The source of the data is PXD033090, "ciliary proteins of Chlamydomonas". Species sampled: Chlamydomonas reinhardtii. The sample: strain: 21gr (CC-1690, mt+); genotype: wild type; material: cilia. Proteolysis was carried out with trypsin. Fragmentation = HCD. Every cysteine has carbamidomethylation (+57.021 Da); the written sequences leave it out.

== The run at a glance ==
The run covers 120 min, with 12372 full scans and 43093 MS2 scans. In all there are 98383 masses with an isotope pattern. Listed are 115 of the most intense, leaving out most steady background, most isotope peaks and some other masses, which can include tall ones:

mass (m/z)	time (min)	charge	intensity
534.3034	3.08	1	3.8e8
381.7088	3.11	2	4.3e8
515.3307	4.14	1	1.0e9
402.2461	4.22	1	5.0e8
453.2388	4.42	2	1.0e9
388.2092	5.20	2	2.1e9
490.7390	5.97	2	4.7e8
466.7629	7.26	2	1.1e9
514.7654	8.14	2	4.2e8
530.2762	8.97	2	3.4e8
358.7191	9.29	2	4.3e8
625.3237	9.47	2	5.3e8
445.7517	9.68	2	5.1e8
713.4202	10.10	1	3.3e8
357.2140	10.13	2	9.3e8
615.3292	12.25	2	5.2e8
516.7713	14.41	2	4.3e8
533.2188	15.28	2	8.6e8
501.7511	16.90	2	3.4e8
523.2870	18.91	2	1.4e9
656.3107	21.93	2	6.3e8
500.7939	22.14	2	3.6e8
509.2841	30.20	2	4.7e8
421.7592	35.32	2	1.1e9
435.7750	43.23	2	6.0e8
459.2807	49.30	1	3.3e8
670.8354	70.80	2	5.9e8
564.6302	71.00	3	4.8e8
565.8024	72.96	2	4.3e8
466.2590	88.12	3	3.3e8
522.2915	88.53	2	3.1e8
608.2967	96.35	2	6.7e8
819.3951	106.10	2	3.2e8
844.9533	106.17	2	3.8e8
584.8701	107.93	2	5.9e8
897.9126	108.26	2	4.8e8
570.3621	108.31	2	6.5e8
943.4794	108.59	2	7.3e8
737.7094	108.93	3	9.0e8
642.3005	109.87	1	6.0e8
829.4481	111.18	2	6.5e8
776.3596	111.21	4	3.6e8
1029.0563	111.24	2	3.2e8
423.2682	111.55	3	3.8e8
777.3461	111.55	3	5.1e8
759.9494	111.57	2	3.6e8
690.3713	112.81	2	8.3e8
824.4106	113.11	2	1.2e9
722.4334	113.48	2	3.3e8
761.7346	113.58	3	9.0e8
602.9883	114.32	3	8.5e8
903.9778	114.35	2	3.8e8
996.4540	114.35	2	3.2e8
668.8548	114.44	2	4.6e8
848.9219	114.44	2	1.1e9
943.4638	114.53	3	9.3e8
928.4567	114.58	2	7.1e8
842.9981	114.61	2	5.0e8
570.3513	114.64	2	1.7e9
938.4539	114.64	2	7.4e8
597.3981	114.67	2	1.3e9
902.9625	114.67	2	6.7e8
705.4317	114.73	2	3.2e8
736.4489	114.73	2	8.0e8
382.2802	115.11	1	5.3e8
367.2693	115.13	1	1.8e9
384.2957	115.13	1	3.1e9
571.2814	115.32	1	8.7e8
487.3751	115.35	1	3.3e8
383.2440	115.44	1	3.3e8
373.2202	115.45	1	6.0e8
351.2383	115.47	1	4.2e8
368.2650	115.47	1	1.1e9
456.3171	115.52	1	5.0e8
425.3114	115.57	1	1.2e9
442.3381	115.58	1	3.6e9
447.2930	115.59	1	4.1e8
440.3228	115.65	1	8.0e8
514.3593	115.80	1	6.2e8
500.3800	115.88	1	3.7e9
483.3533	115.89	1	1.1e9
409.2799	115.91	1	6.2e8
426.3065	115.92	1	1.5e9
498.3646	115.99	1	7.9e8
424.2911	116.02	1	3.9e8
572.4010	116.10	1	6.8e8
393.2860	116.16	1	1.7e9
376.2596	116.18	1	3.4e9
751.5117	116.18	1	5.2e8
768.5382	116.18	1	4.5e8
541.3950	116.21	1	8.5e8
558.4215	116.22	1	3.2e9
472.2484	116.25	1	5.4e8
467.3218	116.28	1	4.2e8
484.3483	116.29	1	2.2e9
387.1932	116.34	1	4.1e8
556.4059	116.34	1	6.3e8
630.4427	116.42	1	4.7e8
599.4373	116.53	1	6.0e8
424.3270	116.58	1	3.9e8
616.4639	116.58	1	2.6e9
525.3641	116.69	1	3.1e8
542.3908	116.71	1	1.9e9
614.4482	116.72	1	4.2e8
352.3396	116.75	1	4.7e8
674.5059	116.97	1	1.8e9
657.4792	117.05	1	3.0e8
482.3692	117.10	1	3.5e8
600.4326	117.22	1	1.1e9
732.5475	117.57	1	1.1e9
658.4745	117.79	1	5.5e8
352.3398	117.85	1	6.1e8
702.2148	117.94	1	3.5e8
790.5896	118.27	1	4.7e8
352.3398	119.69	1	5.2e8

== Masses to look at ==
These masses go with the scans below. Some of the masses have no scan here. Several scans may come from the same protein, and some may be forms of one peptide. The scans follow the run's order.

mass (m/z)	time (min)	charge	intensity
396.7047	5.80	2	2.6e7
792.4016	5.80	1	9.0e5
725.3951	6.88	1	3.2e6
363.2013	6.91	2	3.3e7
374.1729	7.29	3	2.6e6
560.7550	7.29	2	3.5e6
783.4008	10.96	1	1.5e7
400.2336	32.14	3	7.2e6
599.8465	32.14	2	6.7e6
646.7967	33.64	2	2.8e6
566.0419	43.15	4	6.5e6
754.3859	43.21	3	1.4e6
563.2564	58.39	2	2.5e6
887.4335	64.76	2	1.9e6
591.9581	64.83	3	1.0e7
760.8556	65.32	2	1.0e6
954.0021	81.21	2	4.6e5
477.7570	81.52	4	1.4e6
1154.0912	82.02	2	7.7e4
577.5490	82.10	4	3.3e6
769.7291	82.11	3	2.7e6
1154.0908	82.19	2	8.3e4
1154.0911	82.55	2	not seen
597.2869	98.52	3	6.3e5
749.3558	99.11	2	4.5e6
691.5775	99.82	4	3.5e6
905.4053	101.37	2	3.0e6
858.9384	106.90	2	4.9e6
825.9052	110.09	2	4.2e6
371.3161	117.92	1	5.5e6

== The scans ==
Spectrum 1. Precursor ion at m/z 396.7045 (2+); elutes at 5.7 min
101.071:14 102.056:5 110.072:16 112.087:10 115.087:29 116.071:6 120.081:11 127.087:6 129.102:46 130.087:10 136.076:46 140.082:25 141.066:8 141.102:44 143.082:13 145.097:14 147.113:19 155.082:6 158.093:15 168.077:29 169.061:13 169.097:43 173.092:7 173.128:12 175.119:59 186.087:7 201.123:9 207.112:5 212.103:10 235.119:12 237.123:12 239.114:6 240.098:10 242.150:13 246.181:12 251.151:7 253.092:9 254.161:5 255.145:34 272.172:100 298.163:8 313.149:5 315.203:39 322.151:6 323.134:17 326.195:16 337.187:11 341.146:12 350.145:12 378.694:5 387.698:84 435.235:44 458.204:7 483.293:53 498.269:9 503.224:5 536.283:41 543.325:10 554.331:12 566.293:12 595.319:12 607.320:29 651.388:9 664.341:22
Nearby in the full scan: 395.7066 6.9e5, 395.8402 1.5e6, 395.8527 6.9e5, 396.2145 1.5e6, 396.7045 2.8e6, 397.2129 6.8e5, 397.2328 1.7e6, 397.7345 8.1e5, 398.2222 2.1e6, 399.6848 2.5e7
Candidates, best first: {"QGATYPR": "99%"}
Marked peaks:
- 101.071: a1
- 112.087: imm(R-NH3)
- 136.076: imm(Y)
- 145.097: internal AT-CO
- 155.082: internal AT-H2O
- 158.093: a2
- 168.077: b2-H2O
- 169.061: b2-NH3
- 173.092: internal AT
- 175.119: y1
- 186.087: b2
- 239.114: b3-H2O
- 240.098: b3-NH3
- 254.161: y2-H2O
- 255.145: y2-NH3
- 272.172: y2
- 341.146: b4-NH3
- 387.698: precursor-H2O^2+
- 435.235: y3
- 503.224: b5-H2O
- 536.283: y4
- 607.320: y5
- 664.341: y6

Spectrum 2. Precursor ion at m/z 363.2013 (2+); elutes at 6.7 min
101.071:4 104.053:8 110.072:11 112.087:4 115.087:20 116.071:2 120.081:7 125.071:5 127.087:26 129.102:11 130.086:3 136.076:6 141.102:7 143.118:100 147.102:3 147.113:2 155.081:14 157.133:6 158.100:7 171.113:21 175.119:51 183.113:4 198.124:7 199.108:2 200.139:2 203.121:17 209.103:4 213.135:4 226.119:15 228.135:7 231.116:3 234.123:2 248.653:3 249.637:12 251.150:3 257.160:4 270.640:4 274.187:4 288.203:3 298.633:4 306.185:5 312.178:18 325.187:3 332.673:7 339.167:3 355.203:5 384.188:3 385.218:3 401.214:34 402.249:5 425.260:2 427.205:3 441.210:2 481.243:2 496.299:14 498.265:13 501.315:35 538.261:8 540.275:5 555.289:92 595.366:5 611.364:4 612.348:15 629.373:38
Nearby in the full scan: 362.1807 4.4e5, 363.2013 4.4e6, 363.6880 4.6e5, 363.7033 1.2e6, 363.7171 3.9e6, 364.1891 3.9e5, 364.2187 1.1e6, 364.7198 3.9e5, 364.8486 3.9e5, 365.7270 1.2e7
Candidates, best first: {"AVGPPER": "95%"}
Marked peaks:
- 112.087: imm(R-NH3)
- 127.087: internal GP-CO
- 143.118: a2
- 155.081: internal GP
- 171.113: b2
- 175.119: y1
- 200.139: a3
- 228.135: b3
- 249.637: y4^2+
- 325.187: b4
- 384.188: y3-NH3
- 401.214: y3
- 481.243: y4-NH3
- 498.265: y4
- 538.261: y5-NH3
- 555.289: y5

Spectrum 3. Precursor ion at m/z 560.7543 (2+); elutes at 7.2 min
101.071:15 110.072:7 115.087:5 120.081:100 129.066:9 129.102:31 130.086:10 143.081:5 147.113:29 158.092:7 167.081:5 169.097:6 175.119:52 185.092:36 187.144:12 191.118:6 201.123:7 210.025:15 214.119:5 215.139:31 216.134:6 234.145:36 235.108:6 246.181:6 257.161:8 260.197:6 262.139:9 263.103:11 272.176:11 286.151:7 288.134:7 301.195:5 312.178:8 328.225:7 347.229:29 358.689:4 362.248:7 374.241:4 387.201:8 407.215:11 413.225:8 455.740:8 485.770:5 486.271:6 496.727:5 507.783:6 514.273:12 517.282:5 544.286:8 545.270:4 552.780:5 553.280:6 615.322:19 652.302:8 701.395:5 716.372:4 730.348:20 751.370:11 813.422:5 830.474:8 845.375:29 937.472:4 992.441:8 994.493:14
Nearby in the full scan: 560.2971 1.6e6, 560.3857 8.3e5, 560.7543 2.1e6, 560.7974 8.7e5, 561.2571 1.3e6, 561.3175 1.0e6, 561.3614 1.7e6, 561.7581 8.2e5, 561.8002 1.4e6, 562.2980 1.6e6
Candidates, best first: {"GAFDDTTTHR": "99%"}
Marked peaks:
- 101.071: a2
- 110.072: imm(H)
- 120.081: imm(F)
- 129.066: b2
- 158.092: y1-NH3
- 175.119: y1
- 312.178: y2
- 413.225: y3
- 496.727: y8^2+
- 514.273: y4
- 615.322: y5
- 730.348: y6
- 845.375: y7
- 992.441: y8

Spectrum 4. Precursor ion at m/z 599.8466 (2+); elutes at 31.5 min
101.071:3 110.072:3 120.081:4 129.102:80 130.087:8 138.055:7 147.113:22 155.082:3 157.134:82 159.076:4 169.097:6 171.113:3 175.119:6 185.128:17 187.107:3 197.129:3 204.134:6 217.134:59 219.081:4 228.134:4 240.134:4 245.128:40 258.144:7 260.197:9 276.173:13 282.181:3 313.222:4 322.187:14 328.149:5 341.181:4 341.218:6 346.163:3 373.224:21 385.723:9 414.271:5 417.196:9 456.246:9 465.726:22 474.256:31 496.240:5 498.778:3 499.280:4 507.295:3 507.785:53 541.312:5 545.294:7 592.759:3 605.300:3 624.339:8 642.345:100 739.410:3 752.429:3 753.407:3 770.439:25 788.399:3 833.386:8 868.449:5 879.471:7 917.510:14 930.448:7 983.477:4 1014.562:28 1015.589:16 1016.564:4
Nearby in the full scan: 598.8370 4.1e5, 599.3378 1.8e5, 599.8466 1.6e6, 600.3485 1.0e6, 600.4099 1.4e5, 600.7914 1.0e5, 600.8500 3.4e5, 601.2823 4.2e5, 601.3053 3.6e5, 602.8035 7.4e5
Candidates, best first: {"ALPFKPAPTEK": "99%"}
Marked peaks:
- 120.081: imm(F)
- 129.102: y1-H2O
- 130.087: y1-NH3
- 147.113: y1
- 157.134: a2
- 169.097: internal PA
- 185.128: b2
- 217.134: internal PF-CO
- 245.128: internal PF
- 258.144: y2-H2O
- 276.173: internal FK
- 282.181: b3
- 328.149: internal PTE
- 373.224: internal PFK
- 385.723: y7^2+
- 456.246: y4-H2O
- 474.256: y4
- 496.240: internal PAPTE
- 498.778: y9-H2O^2+
- 499.280: y9-H2O^2+ isotope
- 507.785: y9^2+
- 541.312: internal PFKPA
- 545.294: y5
- 624.339: y6-H2O
- 642.345: y6
- 752.429: y7-H2O
- 753.407: y7-NH3
- 770.439: y7
- 917.510: y8
- 1014.562: y9

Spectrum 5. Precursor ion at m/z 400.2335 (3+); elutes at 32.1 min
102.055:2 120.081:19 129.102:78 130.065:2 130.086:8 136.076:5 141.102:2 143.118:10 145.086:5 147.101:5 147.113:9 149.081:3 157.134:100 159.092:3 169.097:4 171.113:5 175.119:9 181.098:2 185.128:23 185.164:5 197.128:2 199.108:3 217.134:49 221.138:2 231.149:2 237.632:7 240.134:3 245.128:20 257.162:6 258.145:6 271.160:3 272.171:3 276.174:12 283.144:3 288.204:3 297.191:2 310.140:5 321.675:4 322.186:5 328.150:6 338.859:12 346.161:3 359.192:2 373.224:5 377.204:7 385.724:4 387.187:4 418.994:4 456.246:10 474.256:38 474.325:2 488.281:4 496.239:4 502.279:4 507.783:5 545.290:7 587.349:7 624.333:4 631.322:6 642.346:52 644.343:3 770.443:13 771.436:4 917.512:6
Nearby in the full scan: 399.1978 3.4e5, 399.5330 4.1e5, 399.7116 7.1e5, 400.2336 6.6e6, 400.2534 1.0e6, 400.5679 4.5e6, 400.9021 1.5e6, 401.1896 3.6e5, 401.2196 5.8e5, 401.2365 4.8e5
The same neutral mass as scan 4, in a different charge state. Shared peaks include scan 4's y1, y4, y5, y6, y7, y7^2+, y8 and y9^2+.
Candidates, best first: {"ALPFKPAPTEK": "99%"}
Marked peaks:
- 102.055: imm(E)
- 120.081: imm(F)
- 129.102: y1-H2O
- 130.086: y1-NH3
- 141.102: internal PA-CO
- 147.113: y1
- 157.134: a2
- 169.097: internal PA
- 171.113: internal PT-CO
- 181.098: internal PT-H2O
- 185.128: b2
- 199.108: internal PT
- 217.134: internal PF-CO
- 237.632: y4^2+
- 245.128: internal PF
- 258.145: y2-H2O
- 297.191: internal KPA
- 310.140: internal PTE-H2O
- 321.675: y6^2+
- 328.150: internal PTE
- 338.859: y9^3+
- 359.192: y3-H2O
- 373.224: internal PFK
- 377.204: y3
- 385.724: y7^2+
- 456.246: y4-H2O
- 474.256: y4
- 496.239: internal PAPTE
- 507.783: y9^2+
- 545.290: y5
- 624.333: y6-H2O
- 642.346: y6
- 770.443: y7
- 917.512: y8

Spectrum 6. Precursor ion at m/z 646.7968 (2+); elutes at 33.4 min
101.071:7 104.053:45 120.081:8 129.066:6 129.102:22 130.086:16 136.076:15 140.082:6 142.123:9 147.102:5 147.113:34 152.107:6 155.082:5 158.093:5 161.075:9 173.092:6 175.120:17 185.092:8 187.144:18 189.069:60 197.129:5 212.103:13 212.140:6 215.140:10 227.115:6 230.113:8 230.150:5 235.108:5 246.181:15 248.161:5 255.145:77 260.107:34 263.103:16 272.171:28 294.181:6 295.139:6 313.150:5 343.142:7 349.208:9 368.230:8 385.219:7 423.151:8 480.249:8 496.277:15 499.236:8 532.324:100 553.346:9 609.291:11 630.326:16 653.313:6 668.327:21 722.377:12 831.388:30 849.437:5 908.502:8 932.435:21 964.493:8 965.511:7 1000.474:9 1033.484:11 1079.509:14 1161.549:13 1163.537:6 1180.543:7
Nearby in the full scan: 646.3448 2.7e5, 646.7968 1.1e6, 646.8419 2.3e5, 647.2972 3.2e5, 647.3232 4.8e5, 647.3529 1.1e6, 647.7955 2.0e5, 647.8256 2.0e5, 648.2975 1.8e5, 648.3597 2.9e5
Candidates, best first: {"MGATTYGDSYVK": "99%"}
Marked peaks:
- 104.053: imm(M)
- 129.102: y1-H2O
- 130.086: y1-NH3
- 136.076: imm(Y)
- 147.113: y1
- 161.075: a2
- 189.069: b2
- 212.103: internal GAT-H2O
- 230.113: internal GAT
- 246.181: y2
- 260.107: b3
- 343.142: b4-H2O
- 423.151: internal YGDS
- 496.277: y4
- 668.327: y6
- 831.388: y7
- 932.435: y8
- 1033.484: y9
- 1161.549: y11

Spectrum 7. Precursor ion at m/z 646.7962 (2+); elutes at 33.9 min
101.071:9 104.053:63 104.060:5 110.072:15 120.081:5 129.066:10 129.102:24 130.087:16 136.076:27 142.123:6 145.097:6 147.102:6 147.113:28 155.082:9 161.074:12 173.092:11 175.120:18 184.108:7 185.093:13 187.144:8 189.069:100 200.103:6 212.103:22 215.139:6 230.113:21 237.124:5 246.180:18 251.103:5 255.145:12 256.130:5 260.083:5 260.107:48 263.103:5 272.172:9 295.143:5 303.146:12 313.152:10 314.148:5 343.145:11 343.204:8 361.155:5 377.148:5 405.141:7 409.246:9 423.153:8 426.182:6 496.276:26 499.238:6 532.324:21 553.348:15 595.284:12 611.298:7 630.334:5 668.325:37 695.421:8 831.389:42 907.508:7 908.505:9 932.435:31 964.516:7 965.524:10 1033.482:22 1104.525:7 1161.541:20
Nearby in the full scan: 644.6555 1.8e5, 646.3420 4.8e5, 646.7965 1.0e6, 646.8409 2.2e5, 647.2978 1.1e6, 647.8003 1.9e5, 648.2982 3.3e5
Same precursor as scan 6. Recurring here: that scan's y1, y2, y4, y6, y7, y8, y9 and y11.
Candidates, best first: {"MGATTYGDSYVK": "99%"}
Marked peaks:
- 101.071: internal GA-CO
- 104.053: imm(M)
- 129.066: internal GA
- 129.102: y1-H2O
- 130.087: y1-NH3
- 136.076: imm(Y)
- 145.097: internal AT-CO
- 147.113: y1
- 155.082: internal AT-H2O
- 161.074: a2
- 173.092: internal AT
- 189.069: b2
- 212.103: internal GAT-H2O
- 230.113: internal GAT
- 246.180: y2
- 251.103: internal SY
- 260.107: b3
- 343.145: b4-H2O
- 361.155: b4
- 409.246: y3
- 423.153: internal YGDS
- 496.276: y4
- 611.298: y5
- 668.325: y6
- 831.389: y7
- 932.435: y8
- 1033.482: y9
- 1104.525: y10
- 1161.541: y11

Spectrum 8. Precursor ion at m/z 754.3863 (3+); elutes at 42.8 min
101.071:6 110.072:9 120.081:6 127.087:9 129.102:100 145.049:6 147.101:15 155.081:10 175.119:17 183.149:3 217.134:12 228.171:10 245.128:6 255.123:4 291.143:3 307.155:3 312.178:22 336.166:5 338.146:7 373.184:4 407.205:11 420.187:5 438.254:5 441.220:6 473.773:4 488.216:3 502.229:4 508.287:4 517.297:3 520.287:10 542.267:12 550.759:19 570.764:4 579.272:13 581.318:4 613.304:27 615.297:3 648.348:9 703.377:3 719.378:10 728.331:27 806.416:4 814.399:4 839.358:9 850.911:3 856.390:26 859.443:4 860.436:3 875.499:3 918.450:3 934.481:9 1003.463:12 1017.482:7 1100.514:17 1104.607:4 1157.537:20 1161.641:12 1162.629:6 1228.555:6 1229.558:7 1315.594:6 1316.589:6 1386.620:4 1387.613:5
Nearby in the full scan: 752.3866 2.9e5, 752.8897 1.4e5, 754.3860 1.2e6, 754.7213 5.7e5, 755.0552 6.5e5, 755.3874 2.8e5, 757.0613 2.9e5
Candidates, best first: {"VKPTHALQASAGPFQDATEHR": "95%"}
Marked peaks:
- 101.071: imm(Q)
- 110.072: imm(H)
- 120.081: imm(F)
- 127.087: internal GP-CO
- 155.081: internal GP
- 175.119: y1
- 217.134: internal PF-CO
- 228.171: b2
- 245.128: internal PF
- 307.155: y5^2+
- 312.178: y2
- 336.166: internal PTH
- 373.184: internal PFQ
- 407.205: internal PTHA
- 420.187: y7-NH3^2+
- 438.254: b8^2+
- 441.220: y3
- 473.773: b9^2+
- 488.216: internal PFQD
- 502.229: y8^2+
- 508.287: b10-H2O^2+
- 517.297: b10^2+
- 520.287: internal PTHAL
- 542.267: y4
- 550.759: y9^2+
- 570.764: y10-NH3^2+
- 579.272: y10^2+
- 581.318: b12^2+
- 613.304: y5
- 648.348: internal PTHALQ
- 703.377: b14^2+
- 728.331: y6
- 814.399: y15^2+
- 839.358: y7-NH3
- 856.390: y7
- 860.436: b17^2+
- 875.499: b8
- 918.450: y17^2+
- 1003.463: y8
- 1017.482: y19^2+
- 1100.514: y9
- 1104.607: b11
- 1157.537: y10
- 1161.641: b12
- 1228.555: y11
- 1229.558: y11 isotope
- 1315.594: y12
- 1316.589: y12 isotope
- 1386.620: y13
- 1387.613: y13 isotope

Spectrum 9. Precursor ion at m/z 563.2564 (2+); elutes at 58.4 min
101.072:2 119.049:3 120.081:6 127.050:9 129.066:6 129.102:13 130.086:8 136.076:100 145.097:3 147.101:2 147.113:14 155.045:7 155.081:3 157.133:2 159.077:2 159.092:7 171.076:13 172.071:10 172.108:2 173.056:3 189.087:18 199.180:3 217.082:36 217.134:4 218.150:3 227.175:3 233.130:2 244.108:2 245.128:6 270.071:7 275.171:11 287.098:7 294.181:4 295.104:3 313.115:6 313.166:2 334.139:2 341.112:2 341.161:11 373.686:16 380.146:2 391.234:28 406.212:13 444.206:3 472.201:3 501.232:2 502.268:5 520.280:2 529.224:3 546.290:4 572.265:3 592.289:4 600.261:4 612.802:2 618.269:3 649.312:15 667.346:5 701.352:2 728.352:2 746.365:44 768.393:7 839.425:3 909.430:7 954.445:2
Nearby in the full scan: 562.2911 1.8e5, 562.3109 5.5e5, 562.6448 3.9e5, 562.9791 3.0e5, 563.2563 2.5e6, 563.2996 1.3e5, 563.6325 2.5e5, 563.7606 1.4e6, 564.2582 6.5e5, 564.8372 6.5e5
Candidates, best first: {"TDYPGWMGAK": "99%"}
Marked peaks:
- 101.072: internal GA-CO
- 129.066: internal GA
- 129.102: y1-H2O
- 130.086: y1-NH3
- 136.076: imm(Y)
- 147.113: y1
- 155.081: internal PG
- 159.092: imm(W)
- 189.087: a2
- 217.082: b2
- 218.150: y2
- 244.108: internal GW
- 275.171: y3
- 341.161: internal PGW
- 373.686: y7^2+
- 380.146: b3
- 406.212: y4
- 472.201: internal PGWM
- 529.224: internal PGWMG
- 592.289: y5
- 600.261: internal PGWMGA
- 649.312: y6
- 746.365: y7
- 909.430: y8

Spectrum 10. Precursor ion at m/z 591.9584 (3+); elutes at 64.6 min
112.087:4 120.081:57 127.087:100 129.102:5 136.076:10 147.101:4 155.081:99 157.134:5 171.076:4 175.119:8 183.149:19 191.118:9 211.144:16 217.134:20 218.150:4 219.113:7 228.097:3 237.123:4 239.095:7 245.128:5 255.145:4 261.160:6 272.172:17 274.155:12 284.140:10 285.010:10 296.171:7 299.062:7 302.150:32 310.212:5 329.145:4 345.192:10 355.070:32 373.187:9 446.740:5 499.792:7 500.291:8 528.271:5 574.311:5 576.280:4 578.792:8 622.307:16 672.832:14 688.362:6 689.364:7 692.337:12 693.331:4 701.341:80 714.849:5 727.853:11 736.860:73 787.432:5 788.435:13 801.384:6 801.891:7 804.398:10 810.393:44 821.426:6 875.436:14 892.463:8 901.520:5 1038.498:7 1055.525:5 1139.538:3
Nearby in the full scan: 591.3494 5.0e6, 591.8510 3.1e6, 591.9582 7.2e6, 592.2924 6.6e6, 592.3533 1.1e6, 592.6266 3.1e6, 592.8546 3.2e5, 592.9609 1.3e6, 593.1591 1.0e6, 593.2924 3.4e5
Candidates, best first: {"GPFAGTSTYATEYRPR": "99%"}
Marked peaks:
- 112.087: imm(R-NH3)
- 120.081: imm(F)
- 127.087: a2
- 136.076: imm(Y)
- 155.081: b2
- 175.119: y1
- 191.118: internal FA-CO
- 217.134: internal PF-CO
- 219.113: internal FA
- 245.128: internal PF
- 255.145: y2-NH3
- 272.172: y2
- 274.155: a3
- 284.140: b3-H2O
- 296.171: y4^2+
- 302.150: b3
- 345.192: a4
- 373.187: b4
- 446.740: y7^2+
- 528.271: y8^2+
- 574.311: y4-NH3
- 578.792: y9^2+
- 622.307: y10^2+
- 672.832: y11^2+
- 692.337: y12-H2O^2+
- 701.341: y12^2+
- 727.853: y13-H2O^2+
- 736.860: y13^2+
- 801.384: y14-H2O^2+
- 801.891: y14-H2O^2+ isotope
- 804.398: y6-NH3
- 810.393: y14^2+
- 821.426: y6
- 875.436: y7-NH3
- 892.463: y7
- 1038.498: y8-NH3
- 1055.525: y8
- 1139.538: y9-NH3

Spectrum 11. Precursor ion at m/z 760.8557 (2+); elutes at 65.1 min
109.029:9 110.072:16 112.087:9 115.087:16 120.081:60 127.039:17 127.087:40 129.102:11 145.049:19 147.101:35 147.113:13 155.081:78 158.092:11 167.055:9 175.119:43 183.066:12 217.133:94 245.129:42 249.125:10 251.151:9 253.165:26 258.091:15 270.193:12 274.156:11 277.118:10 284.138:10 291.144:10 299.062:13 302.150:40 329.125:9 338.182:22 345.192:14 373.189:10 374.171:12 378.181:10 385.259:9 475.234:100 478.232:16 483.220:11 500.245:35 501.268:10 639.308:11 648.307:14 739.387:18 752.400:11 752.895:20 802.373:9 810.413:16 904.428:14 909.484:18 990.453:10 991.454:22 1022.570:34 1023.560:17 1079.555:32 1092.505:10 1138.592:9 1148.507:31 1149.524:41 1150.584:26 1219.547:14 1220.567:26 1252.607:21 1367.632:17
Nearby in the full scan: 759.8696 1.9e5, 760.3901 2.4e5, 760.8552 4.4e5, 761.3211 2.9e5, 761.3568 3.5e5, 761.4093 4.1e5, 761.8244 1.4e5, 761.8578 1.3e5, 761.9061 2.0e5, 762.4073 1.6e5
Relative to scan 10, this peptide measures about 253.16 Da lighter. Shared peaks include that scan's b2, b3, b4 and y1. Shifted by that mass: that scan's y7 to 639.308 (y5 here), y8 to 802.373 (y6 here).
Candidates, best first: {"GPFAGTSTYATEYR": "99%"}
Marked peaks:
- 112.087: imm(R-NH3)
- 120.081: imm(F)
- 127.087: a2
- 155.081: b2
- 158.092: y1-NH3
- 175.119: y1
- 274.156: a3
- 284.138: b3-H2O
- 302.150: b3
- 338.182: y2
- 345.192: a4
- 373.189: b4
- 639.308: y5
- 802.373: y6
- 990.453: y8

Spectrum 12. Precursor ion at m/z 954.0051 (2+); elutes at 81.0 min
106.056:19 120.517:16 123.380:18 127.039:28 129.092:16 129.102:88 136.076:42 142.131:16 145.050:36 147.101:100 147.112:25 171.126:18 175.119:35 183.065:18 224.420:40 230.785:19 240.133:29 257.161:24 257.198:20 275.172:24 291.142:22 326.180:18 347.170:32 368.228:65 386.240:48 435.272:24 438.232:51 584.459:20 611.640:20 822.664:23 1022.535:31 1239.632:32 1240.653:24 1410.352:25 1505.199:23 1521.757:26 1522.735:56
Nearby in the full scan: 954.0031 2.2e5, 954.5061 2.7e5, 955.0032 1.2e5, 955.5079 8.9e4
Candidates, best first: {"KKEPWTDGALLTEYQK": "90%"}
Marked peaks:
- 129.102: y1-H2O
- 136.076: imm(Y)
- 147.112: y1
- 257.161: y2-H2O
- 257.198: b2
- 275.172: y2
- 368.228: b3-H2O
- 386.240: b3
- 438.232: y3
- 1022.535: y9
- 1521.757: y13

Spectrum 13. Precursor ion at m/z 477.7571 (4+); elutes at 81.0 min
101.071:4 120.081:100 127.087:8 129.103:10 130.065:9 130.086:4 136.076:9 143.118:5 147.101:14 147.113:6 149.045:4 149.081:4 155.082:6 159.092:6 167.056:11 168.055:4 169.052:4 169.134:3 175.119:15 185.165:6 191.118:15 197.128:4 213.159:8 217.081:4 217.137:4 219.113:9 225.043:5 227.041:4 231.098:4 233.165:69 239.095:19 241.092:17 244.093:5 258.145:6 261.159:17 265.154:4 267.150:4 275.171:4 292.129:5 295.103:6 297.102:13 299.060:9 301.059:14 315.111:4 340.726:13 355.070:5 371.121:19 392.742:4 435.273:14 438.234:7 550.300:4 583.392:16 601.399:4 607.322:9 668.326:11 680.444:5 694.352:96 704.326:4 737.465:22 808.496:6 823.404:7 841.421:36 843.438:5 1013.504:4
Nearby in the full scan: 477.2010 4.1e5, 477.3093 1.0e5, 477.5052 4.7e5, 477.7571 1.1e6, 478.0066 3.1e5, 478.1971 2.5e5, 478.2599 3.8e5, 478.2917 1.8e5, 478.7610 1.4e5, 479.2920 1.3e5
Candidates, best first: {"KKEPWTDGALLTEYQK at M+1": "75%"}
Marked peaks:
- 101.071: imm(Q)
- 129.103: b2^2+
- 130.086: y1-NH3
- 136.076: imm(Y)
- 147.113: y1
- 159.092: imm(W)
- 258.145: y2-NH3
- 275.171: y2
- 438.234: y3
- 668.326: y5
- 1013.504: b9

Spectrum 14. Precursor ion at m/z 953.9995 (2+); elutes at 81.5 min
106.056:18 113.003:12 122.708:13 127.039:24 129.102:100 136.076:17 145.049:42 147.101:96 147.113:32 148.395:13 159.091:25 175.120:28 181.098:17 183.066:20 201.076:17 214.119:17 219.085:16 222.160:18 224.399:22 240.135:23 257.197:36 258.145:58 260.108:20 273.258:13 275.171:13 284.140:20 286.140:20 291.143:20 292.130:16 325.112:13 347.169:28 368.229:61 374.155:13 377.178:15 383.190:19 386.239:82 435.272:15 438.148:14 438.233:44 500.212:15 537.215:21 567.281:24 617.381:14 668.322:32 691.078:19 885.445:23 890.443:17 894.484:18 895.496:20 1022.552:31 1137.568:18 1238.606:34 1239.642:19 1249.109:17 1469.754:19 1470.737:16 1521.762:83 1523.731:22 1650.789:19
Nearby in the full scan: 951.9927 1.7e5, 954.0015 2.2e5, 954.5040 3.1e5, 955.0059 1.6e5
Same precursor as scan 12. Shared peaks include that scan's b2, b3, y1, y2, y3, y9 and y13.
Candidates, best first: {"KKEPWTDGALLTEYQK": "99%"}
Marked peaks:
- 129.102: y1-H2O
- 136.076: imm(Y)
- 147.113: y1
- 159.091: imm(W)
- 257.197: b2
- 258.145: y2-NH3
- 275.171: y2
- 284.140: internal PW
- 292.130: internal YQ
- 368.229: b3-H2O
- 386.239: b3
- 438.233: y3
- 500.212: internal PWTD
- 567.281: y4
- 668.322: y5
- 885.445: b7
- 894.484: y7
- 1022.552: y9
- 1137.568: y10
- 1238.606: y11
- 1469.754: b13
- 1521.762: y13
- 1650.789: y14

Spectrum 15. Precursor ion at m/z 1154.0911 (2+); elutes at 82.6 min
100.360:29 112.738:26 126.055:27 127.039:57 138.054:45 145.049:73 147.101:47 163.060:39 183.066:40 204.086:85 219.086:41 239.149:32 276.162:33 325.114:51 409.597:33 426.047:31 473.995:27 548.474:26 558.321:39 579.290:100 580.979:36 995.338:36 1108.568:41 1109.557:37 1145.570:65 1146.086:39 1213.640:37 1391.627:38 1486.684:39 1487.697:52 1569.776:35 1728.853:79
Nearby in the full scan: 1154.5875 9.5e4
Candidates, best first: {"VRPNHQLAPAEGPFVDATTMR": "60%"}
Marked peaks:
- 239.149: b2-NH3
- 579.290: y5
- 1145.570: precursor-NH3^2+
- 1213.640: b11
- 1728.853: b16

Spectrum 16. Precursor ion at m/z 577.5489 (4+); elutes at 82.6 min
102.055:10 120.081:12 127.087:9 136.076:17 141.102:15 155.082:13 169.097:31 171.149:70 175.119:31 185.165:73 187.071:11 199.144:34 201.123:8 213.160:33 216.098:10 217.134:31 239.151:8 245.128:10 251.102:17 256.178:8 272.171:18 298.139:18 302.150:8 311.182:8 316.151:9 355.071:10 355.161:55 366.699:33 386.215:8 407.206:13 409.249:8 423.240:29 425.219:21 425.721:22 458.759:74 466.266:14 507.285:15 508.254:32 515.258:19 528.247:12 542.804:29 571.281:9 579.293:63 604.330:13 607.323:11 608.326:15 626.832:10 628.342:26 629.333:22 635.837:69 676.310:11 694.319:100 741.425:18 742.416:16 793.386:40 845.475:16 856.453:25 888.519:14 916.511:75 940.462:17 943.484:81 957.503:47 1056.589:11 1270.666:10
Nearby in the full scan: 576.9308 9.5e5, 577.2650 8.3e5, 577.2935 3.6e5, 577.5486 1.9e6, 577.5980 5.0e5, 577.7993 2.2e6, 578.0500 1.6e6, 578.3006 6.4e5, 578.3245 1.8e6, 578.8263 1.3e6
Candidates, best first: {"VRPNHQLAPAEGPFVDATTMR": "99%"}
Marked peaks:
- 102.055: imm(E)
- 120.081: b2-NH3^2+
- 127.087: internal GP-CO
- 141.102: internal AP-CO
- 155.082: internal GP
- 169.097: internal AP
- 175.119: y1
- 187.071: internal EG
- 217.134: internal PF-CO
- 239.151: b2-NH3
- 245.128: internal PF
- 256.178: b2
- 298.139: internal PAE
- 302.150: internal GPF
- 355.161: internal PAEG
- 366.699: b6^2+
- 407.206: y3
- 423.240: b7^2+
- 458.759: b8^2+
- 507.285: b9^2+
- 508.254: y4
- 542.804: b10^2+
- 579.293: y5
- 604.330: b5
- 607.323: b11^2+
- 626.832: b12-H2O^2+
- 635.837: b12^2+
- 676.310: y6-H2O
- 694.319: y6
- 793.386: y7
- 845.475: b7
- 888.519: a8
- 916.511: b8
- 940.462: y8
- 1270.666: b12

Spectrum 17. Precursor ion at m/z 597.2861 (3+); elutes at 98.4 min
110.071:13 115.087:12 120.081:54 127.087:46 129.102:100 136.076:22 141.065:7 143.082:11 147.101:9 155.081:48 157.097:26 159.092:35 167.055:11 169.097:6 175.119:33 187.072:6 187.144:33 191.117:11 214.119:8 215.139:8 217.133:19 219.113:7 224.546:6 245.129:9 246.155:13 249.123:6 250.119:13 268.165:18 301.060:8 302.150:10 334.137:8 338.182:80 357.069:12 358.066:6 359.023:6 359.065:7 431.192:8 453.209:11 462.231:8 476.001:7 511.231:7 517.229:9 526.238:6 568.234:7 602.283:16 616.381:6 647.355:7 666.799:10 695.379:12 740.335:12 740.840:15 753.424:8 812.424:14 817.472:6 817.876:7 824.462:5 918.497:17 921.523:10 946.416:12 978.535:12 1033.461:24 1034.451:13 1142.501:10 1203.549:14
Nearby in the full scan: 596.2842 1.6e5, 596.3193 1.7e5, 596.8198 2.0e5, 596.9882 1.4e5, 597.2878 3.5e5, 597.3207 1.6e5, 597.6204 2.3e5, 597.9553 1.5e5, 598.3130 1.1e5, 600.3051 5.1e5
Candidates, best first: {"GVGPFEGLSSYKDDYR": "99%"}
Marked peaks:
- 120.081: imm(F)
- 127.087: internal GP-CO
- 129.102: a2
- 136.076: imm(Y)
- 155.081: internal GP
- 157.097: b2
- 175.119: y1
- 187.072: internal EG
- 214.119: b3
- 217.133: internal PF-CO
- 245.129: internal PF
- 302.150: internal GPF
- 334.137: internal FEG
- 338.182: y2
- 431.192: internal GPFE
- 453.209: y3
- 517.229: y8^2+
- 568.234: y4
- 602.283: y10^2+
- 666.799: y11^2+
- 740.335: y12^2+
- 740.840: y12^2+ isotope
- 946.416: y7
- 1033.461: y8
- 1203.549: y10

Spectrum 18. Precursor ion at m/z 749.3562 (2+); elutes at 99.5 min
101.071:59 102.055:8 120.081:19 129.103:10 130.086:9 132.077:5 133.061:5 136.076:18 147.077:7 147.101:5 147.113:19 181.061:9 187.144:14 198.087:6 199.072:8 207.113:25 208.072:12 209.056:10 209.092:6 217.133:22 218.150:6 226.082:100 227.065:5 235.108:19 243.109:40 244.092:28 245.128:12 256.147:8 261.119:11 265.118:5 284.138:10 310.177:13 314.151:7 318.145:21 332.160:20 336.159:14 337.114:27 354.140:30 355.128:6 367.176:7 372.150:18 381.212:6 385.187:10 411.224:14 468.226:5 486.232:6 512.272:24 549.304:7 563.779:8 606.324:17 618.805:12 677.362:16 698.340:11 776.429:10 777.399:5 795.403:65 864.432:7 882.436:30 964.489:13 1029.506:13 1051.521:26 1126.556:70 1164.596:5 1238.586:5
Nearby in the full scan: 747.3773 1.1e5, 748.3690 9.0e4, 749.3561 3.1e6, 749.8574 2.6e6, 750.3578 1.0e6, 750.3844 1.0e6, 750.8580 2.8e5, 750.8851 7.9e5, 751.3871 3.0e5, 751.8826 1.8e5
Candidates, best first: {"ENQPFSPWTTYK": "99%"}
Marked peaks:
- 101.071: imm(Q)
- 102.055: a1
- 120.081: imm(F)
- 129.103: y1-H2O
- 130.086: y1-NH3
- 136.076: imm(Y)
- 147.113: y1
- 207.113: internal FS-CO
- 217.133: internal PF-CO
- 226.082: b2-H2O
- 227.065: b2-NH3
- 235.108: internal FS
- 243.109: internal NQ
- 244.092: b2
- 245.128: internal PF
- 256.147: internal PW-CO
- 265.118: internal TY
- 284.138: internal PW
- 310.177: y2
- 314.151: internal PFS-H2O
- 332.160: internal PFS
- 354.140: b3-H2O
- 355.128: b3-NH3
- 367.176: internal PWT-H2O
- 372.150: b3
- 385.187: internal PWT
- 411.224: y3
- 486.232: internal PWTT
- 512.272: y4
- 563.779: y9^2+
- 618.805: y10-H2O^2+
- 777.399: y6-H2O
- 795.403: y6
- 864.432: y7-H2O
- 882.436: y7
- 1029.506: y8
- 1126.556: y9

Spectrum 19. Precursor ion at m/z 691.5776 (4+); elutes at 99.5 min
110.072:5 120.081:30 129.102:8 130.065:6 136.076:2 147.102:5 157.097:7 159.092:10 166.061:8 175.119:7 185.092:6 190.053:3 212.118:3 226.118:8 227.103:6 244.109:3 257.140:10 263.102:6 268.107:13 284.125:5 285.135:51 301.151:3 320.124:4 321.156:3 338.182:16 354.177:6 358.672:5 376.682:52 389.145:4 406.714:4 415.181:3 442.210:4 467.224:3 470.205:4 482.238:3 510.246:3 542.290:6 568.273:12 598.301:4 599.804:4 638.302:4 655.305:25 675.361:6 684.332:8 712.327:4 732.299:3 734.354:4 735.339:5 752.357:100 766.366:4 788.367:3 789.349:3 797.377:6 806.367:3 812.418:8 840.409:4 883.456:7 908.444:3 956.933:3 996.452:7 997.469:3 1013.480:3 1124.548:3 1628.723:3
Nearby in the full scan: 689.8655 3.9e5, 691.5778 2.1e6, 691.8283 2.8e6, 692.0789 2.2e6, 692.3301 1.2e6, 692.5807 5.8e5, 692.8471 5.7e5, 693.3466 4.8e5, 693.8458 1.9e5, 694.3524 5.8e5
Candidates, best first: {"FHPQQQTEKPEGWFDGVPSTEYR": "99%"}
Marked peaks:
- 110.072: imm(H)
- 120.081: imm(F)
- 129.102: internal GV-CO
- 136.076: imm(Y)
- 157.097: internal GV
- 159.092: imm(W)
- 175.119: y1
- 185.092: internal PS
- 226.118: internal PQ
- 227.103: internal PE
- 244.109: internal GW
- 257.140: a2
- 263.102: internal FD
- 284.125: internal PEG
- 285.135: b2
- 320.124: internal FDG
- 321.156: y2-NH3
- 338.182: y2
- 354.177: internal PQQ
- 376.682: y6^2+
- 415.181: internal PSTE
- 467.224: y3
- 470.205: internal PEGW
- 482.238: internal PQQQ
- 510.246: b4
- 568.273: y4
- 638.302: b5
- 655.305: y5
- 712.327: internal PQQQTE
- 732.299: internal PEGWFD
- 734.354: y6-H2O
- 752.357: y6
- 766.366: b6
- 788.367: b13-H2O^2+
- 797.377: b13^2+
- 908.444: y8
- 956.933: b16^2+
- 996.452: b8
- 997.469: b17-H2O^2+
- 1124.548: b9

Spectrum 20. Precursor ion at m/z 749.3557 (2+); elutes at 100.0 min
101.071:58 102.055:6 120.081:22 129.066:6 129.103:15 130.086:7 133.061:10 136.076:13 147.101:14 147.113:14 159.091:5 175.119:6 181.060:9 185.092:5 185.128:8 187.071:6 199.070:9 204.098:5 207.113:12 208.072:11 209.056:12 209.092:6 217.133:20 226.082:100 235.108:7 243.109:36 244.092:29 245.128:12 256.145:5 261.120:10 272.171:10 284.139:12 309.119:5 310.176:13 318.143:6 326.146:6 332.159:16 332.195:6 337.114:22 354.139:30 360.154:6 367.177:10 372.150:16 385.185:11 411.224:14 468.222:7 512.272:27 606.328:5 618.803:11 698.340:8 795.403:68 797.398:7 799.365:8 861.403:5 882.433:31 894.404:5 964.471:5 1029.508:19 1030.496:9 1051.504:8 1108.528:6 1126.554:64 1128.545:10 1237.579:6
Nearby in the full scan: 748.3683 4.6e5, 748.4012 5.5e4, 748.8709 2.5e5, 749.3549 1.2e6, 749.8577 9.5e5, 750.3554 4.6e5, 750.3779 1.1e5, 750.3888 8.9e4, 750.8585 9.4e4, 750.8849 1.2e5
Same precursor as scan 18. Shared peaks include scan 18's y1, y2, y3, y4, y6, y7, y8 and y9.
Candidates, best first: {"ENQPFSPWTTYK": "99%"}
Marked peaks:
- 101.071: imm(Q)
- 102.055: a1
- 120.081: imm(F)
- 129.103: y1-H2O
- 130.086: y1-NH3
- 136.076: imm(Y)
- 147.113: y1
- 159.091: imm(W)
- 185.092: internal SP
- 207.113: internal FS-CO
- 217.133: internal PF-CO
- 226.082: b2-H2O
- 235.108: internal FS
- 243.109: internal NQ
- 244.092: b2
- 245.128: internal PF
- 256.145: internal PW-CO
- 284.139: internal PW
- 310.176: y2
- 332.159: internal PFS
- 354.139: b3-H2O
- 367.177: internal PWT-H2O
- 372.150: b3
- 385.185: internal PWT
- 411.224: y3
- 512.272: y4
- 618.803: y10-H2O^2+
- 795.403: y6
- 882.433: y7
- 1029.508: y8
- 1126.554: y9
- 1237.579: y10-NH3

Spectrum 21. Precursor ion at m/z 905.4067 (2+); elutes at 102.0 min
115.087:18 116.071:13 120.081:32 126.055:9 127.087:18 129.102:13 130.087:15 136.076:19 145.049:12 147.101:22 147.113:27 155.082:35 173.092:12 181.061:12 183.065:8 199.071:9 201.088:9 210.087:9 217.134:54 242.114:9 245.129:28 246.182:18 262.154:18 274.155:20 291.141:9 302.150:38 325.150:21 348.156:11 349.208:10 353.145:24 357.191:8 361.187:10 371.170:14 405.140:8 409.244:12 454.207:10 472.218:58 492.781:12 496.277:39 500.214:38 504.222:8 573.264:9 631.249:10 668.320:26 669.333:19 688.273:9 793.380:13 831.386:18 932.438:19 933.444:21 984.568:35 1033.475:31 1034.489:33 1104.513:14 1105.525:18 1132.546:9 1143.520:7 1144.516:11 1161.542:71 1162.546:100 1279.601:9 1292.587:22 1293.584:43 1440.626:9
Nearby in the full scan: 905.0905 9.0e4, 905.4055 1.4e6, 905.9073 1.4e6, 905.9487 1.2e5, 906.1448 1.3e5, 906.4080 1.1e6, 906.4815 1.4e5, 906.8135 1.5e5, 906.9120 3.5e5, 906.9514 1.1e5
Against scan 6, this peptide measures about 517.22 Da heavier. Recurring here: that scan's y1, y2, y4, y6, y7, y8, y9 and y11.
Candidates, best first: {"ESGPFMGATTYGDSYVK": "99%"}
Marked peaks:
- 120.081: imm(F)
- 129.102: y1-H2O
- 130.087: y1-NH3
- 136.076: imm(Y)
- 147.113: y1
- 199.071: b2-H2O
- 242.114: internal SGP
- 246.182: y2
- 302.150: internal GPF
- 353.145: b4-H2O
- 409.244: y3
- 496.277: y4
- 500.214: b5-H2O
- 631.249: b6-H2O
- 668.320: y6
- 688.273: b7-H2O
- 831.386: y7
- 932.438: y8
- 933.444: y8 isotope
- 1033.475: y9
- 1104.513: y10
- 1105.525: y10 isotope
- 1143.520: y11-H2O
- 1144.516: y11-NH3
- 1161.542: y11
- 1162.546: y11 isotope
- 1292.587: y12

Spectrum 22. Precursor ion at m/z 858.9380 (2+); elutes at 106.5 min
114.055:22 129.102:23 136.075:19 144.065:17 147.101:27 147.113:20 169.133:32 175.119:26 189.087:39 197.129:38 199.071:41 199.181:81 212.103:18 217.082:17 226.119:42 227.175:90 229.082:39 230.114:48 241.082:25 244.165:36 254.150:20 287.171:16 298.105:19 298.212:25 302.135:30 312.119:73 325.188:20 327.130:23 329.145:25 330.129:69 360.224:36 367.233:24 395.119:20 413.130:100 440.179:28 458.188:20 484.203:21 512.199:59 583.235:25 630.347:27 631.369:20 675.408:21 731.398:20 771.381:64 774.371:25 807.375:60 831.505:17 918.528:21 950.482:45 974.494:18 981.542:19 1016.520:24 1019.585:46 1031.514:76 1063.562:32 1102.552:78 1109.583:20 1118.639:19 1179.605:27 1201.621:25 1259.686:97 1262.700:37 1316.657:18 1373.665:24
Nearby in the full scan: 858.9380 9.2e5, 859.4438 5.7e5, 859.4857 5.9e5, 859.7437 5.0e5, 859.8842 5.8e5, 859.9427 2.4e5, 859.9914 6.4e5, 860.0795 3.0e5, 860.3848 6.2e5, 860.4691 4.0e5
Candidates, best first: {"(ac)-ADTQPVLGMMTTGKPK": "99%"}
Marked peaks:
- 114.055: b1
- 129.102: y1-H2O
- 147.113: y1
- 229.082: b2
- 244.165: y2
- 287.171: internal TGK
- 302.135: a3
- 312.119: b3-H2O
- 325.188: internal QPV
- 330.129: b3
- 367.233: internal PVLG
- 440.179: b4-H2O
- 458.188: b4
- 630.347: y12^2+
- 950.482: y9
- 1063.562: y10
- 1259.686: y12

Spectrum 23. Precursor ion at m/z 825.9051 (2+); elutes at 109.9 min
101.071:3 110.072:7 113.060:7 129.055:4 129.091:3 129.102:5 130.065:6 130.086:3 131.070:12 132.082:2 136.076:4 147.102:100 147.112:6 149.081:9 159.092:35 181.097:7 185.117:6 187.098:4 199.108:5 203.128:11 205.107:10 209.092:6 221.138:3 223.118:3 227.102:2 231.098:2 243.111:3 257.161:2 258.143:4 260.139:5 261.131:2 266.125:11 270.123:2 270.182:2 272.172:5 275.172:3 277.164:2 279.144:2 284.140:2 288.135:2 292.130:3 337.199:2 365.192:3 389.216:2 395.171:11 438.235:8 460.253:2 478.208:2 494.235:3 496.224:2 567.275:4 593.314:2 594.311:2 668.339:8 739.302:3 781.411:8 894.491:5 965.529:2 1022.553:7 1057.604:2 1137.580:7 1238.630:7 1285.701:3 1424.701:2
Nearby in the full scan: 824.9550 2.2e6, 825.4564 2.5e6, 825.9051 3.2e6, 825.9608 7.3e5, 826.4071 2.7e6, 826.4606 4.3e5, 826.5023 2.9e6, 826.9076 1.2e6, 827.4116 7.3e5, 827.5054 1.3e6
Relative to scan 14, the neutral mass is about 256.19 Da lighter. Recurring here: scan 14's y1, y2, y3, y4, y7, y9, y10 and y11.
Candidates, best first: {"EPWTDGALLTEYQK": "99%"}
Marked peaks:
- 101.071: imm(Q)
- 129.102: y1-H2O
- 130.086: y1-NH3
- 136.076: imm(Y)
- 147.112: y1
- 159.092: imm(W)
- 199.108: a2
- 209.092: b2-H2O
- 227.102: b2
- 257.161: y2-H2O
- 258.143: y2-NH3
- 275.172: y2
- 395.171: b3-H2O
- 438.235: y3
- 496.224: b4-H2O
- 567.275: y4
- 739.302: b7-H2O
- 781.411: y6
- 894.491: y7
- 965.529: y8
- 1022.553: y9
- 1137.580: y10
- 1238.630: y11
- 1424.701: y12
Likely interfering peptide: AGHVEVVAALLEAGANK, charge 2, m/z 824.96; its peaks: b3 266.125, b4 365.192, y4 389.216, y5 460.253, b5 494.235

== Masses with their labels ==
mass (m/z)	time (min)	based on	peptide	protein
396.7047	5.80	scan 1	QGATYPR	Uncharacterized protein (A8J907)
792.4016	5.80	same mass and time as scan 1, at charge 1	QGATYPR	Uncharacterized protein (A8J907)
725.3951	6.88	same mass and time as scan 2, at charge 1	AVGPPER	Uncharacterized protein (A8J907)
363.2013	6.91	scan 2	AVGPPER	Uncharacterized protein (A8J907)
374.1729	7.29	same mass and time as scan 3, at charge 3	GAFDDTTTHR	Uncharacterized protein (A8J907)
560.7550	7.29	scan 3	GAFDDTTTHR	Uncharacterized protein (A8J907)
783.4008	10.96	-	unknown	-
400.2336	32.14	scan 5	ALPFKPAPTEK	Uncharacterized protein (A8J907)
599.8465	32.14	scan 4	ALPFKPAPTEK	Uncharacterized protein (A8J907)
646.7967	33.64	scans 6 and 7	MGATTYGDSYVK	Uncharacterized protein (A8J907)
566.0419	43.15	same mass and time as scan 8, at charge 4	VKPTHALQASAGPFQDATEHR	Uncharacterized protein (A8J907)
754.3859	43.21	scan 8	VKPTHALQASAGPFQDATEHR	Uncharacterized protein (A8J907)
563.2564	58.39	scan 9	TDYPGWMGAK	Uncharacterized protein (A8J907)
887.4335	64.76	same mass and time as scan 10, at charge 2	GPFAGTSTYATEYRPR	Uncharacterized protein (A8J907)
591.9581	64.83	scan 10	GPFAGTSTYATEYRPR	Uncharacterized protein (A8J907)
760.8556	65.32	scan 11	GPFAGTSTYATEYR	Uncharacterized protein (A8J907)
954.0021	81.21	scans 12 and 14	KKEPWTDGALLTEYQK	Uncharacterized protein (A8J907)
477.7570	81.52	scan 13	KKEPWTDGALLTEYQK at M+1 (uncertain)	Uncharacterized protein (A8J907), if the peptide is right
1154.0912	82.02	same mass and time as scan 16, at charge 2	VRPNHQLAPAEGPFVDATTMR	Uncharacterized protein (A8J907)
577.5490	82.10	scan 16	VRPNHQLAPAEGPFVDATTMR	Uncharacterized protein (A8J907)
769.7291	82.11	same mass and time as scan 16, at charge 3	VRPNHQLAPAEGPFVDATTMR	Uncharacterized protein (A8J907)
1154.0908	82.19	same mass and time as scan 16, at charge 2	VRPNHQLAPAEGPFVDATTMR	Uncharacterized protein (A8J907)
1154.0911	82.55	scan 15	VRPNHQLAPAEGPFVDATTMR (uncertain)	Uncharacterized protein (A8J907), if the peptide is right
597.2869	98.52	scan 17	GVGPFEGLSSYKDDYR	Uncharacterized protein (A8J907)
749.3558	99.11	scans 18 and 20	ENQPFSPWTTYK	Uncharacterized protein (A8J907)
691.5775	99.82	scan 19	FHPQQQTEKPEGWFDGVPSTEYR	Uncharacterized protein (A8J907)
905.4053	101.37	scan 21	ESGPFMGATTYGDSYVK	Uncharacterized protein (A8J907)
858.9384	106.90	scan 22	(ac)-ADTQPVLGMMTTGKPK	Uncharacterized protein (A8J907)
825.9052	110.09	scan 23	EPWTDGALLTEYQK	Uncharacterized protein (A8J907)
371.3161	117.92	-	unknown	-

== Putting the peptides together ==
- Scans 1, 2, 3, 4, 5, 6, 7, 8, 9, 10, 11, 12, 14, 16, 17, 18, 19, 20, 21, 22 and 23: 17 peptides of Uncharacterized protein (CHLRE_06g278194v5, A8J907). These scans cover residues 2-17, 26-41, 53-59, 86-108, 121-151, 166-181, 204-213, 220-249, 277-292, 309-325 and 333-353 of its 457 residues. Scans 13 and 15 may belong here too.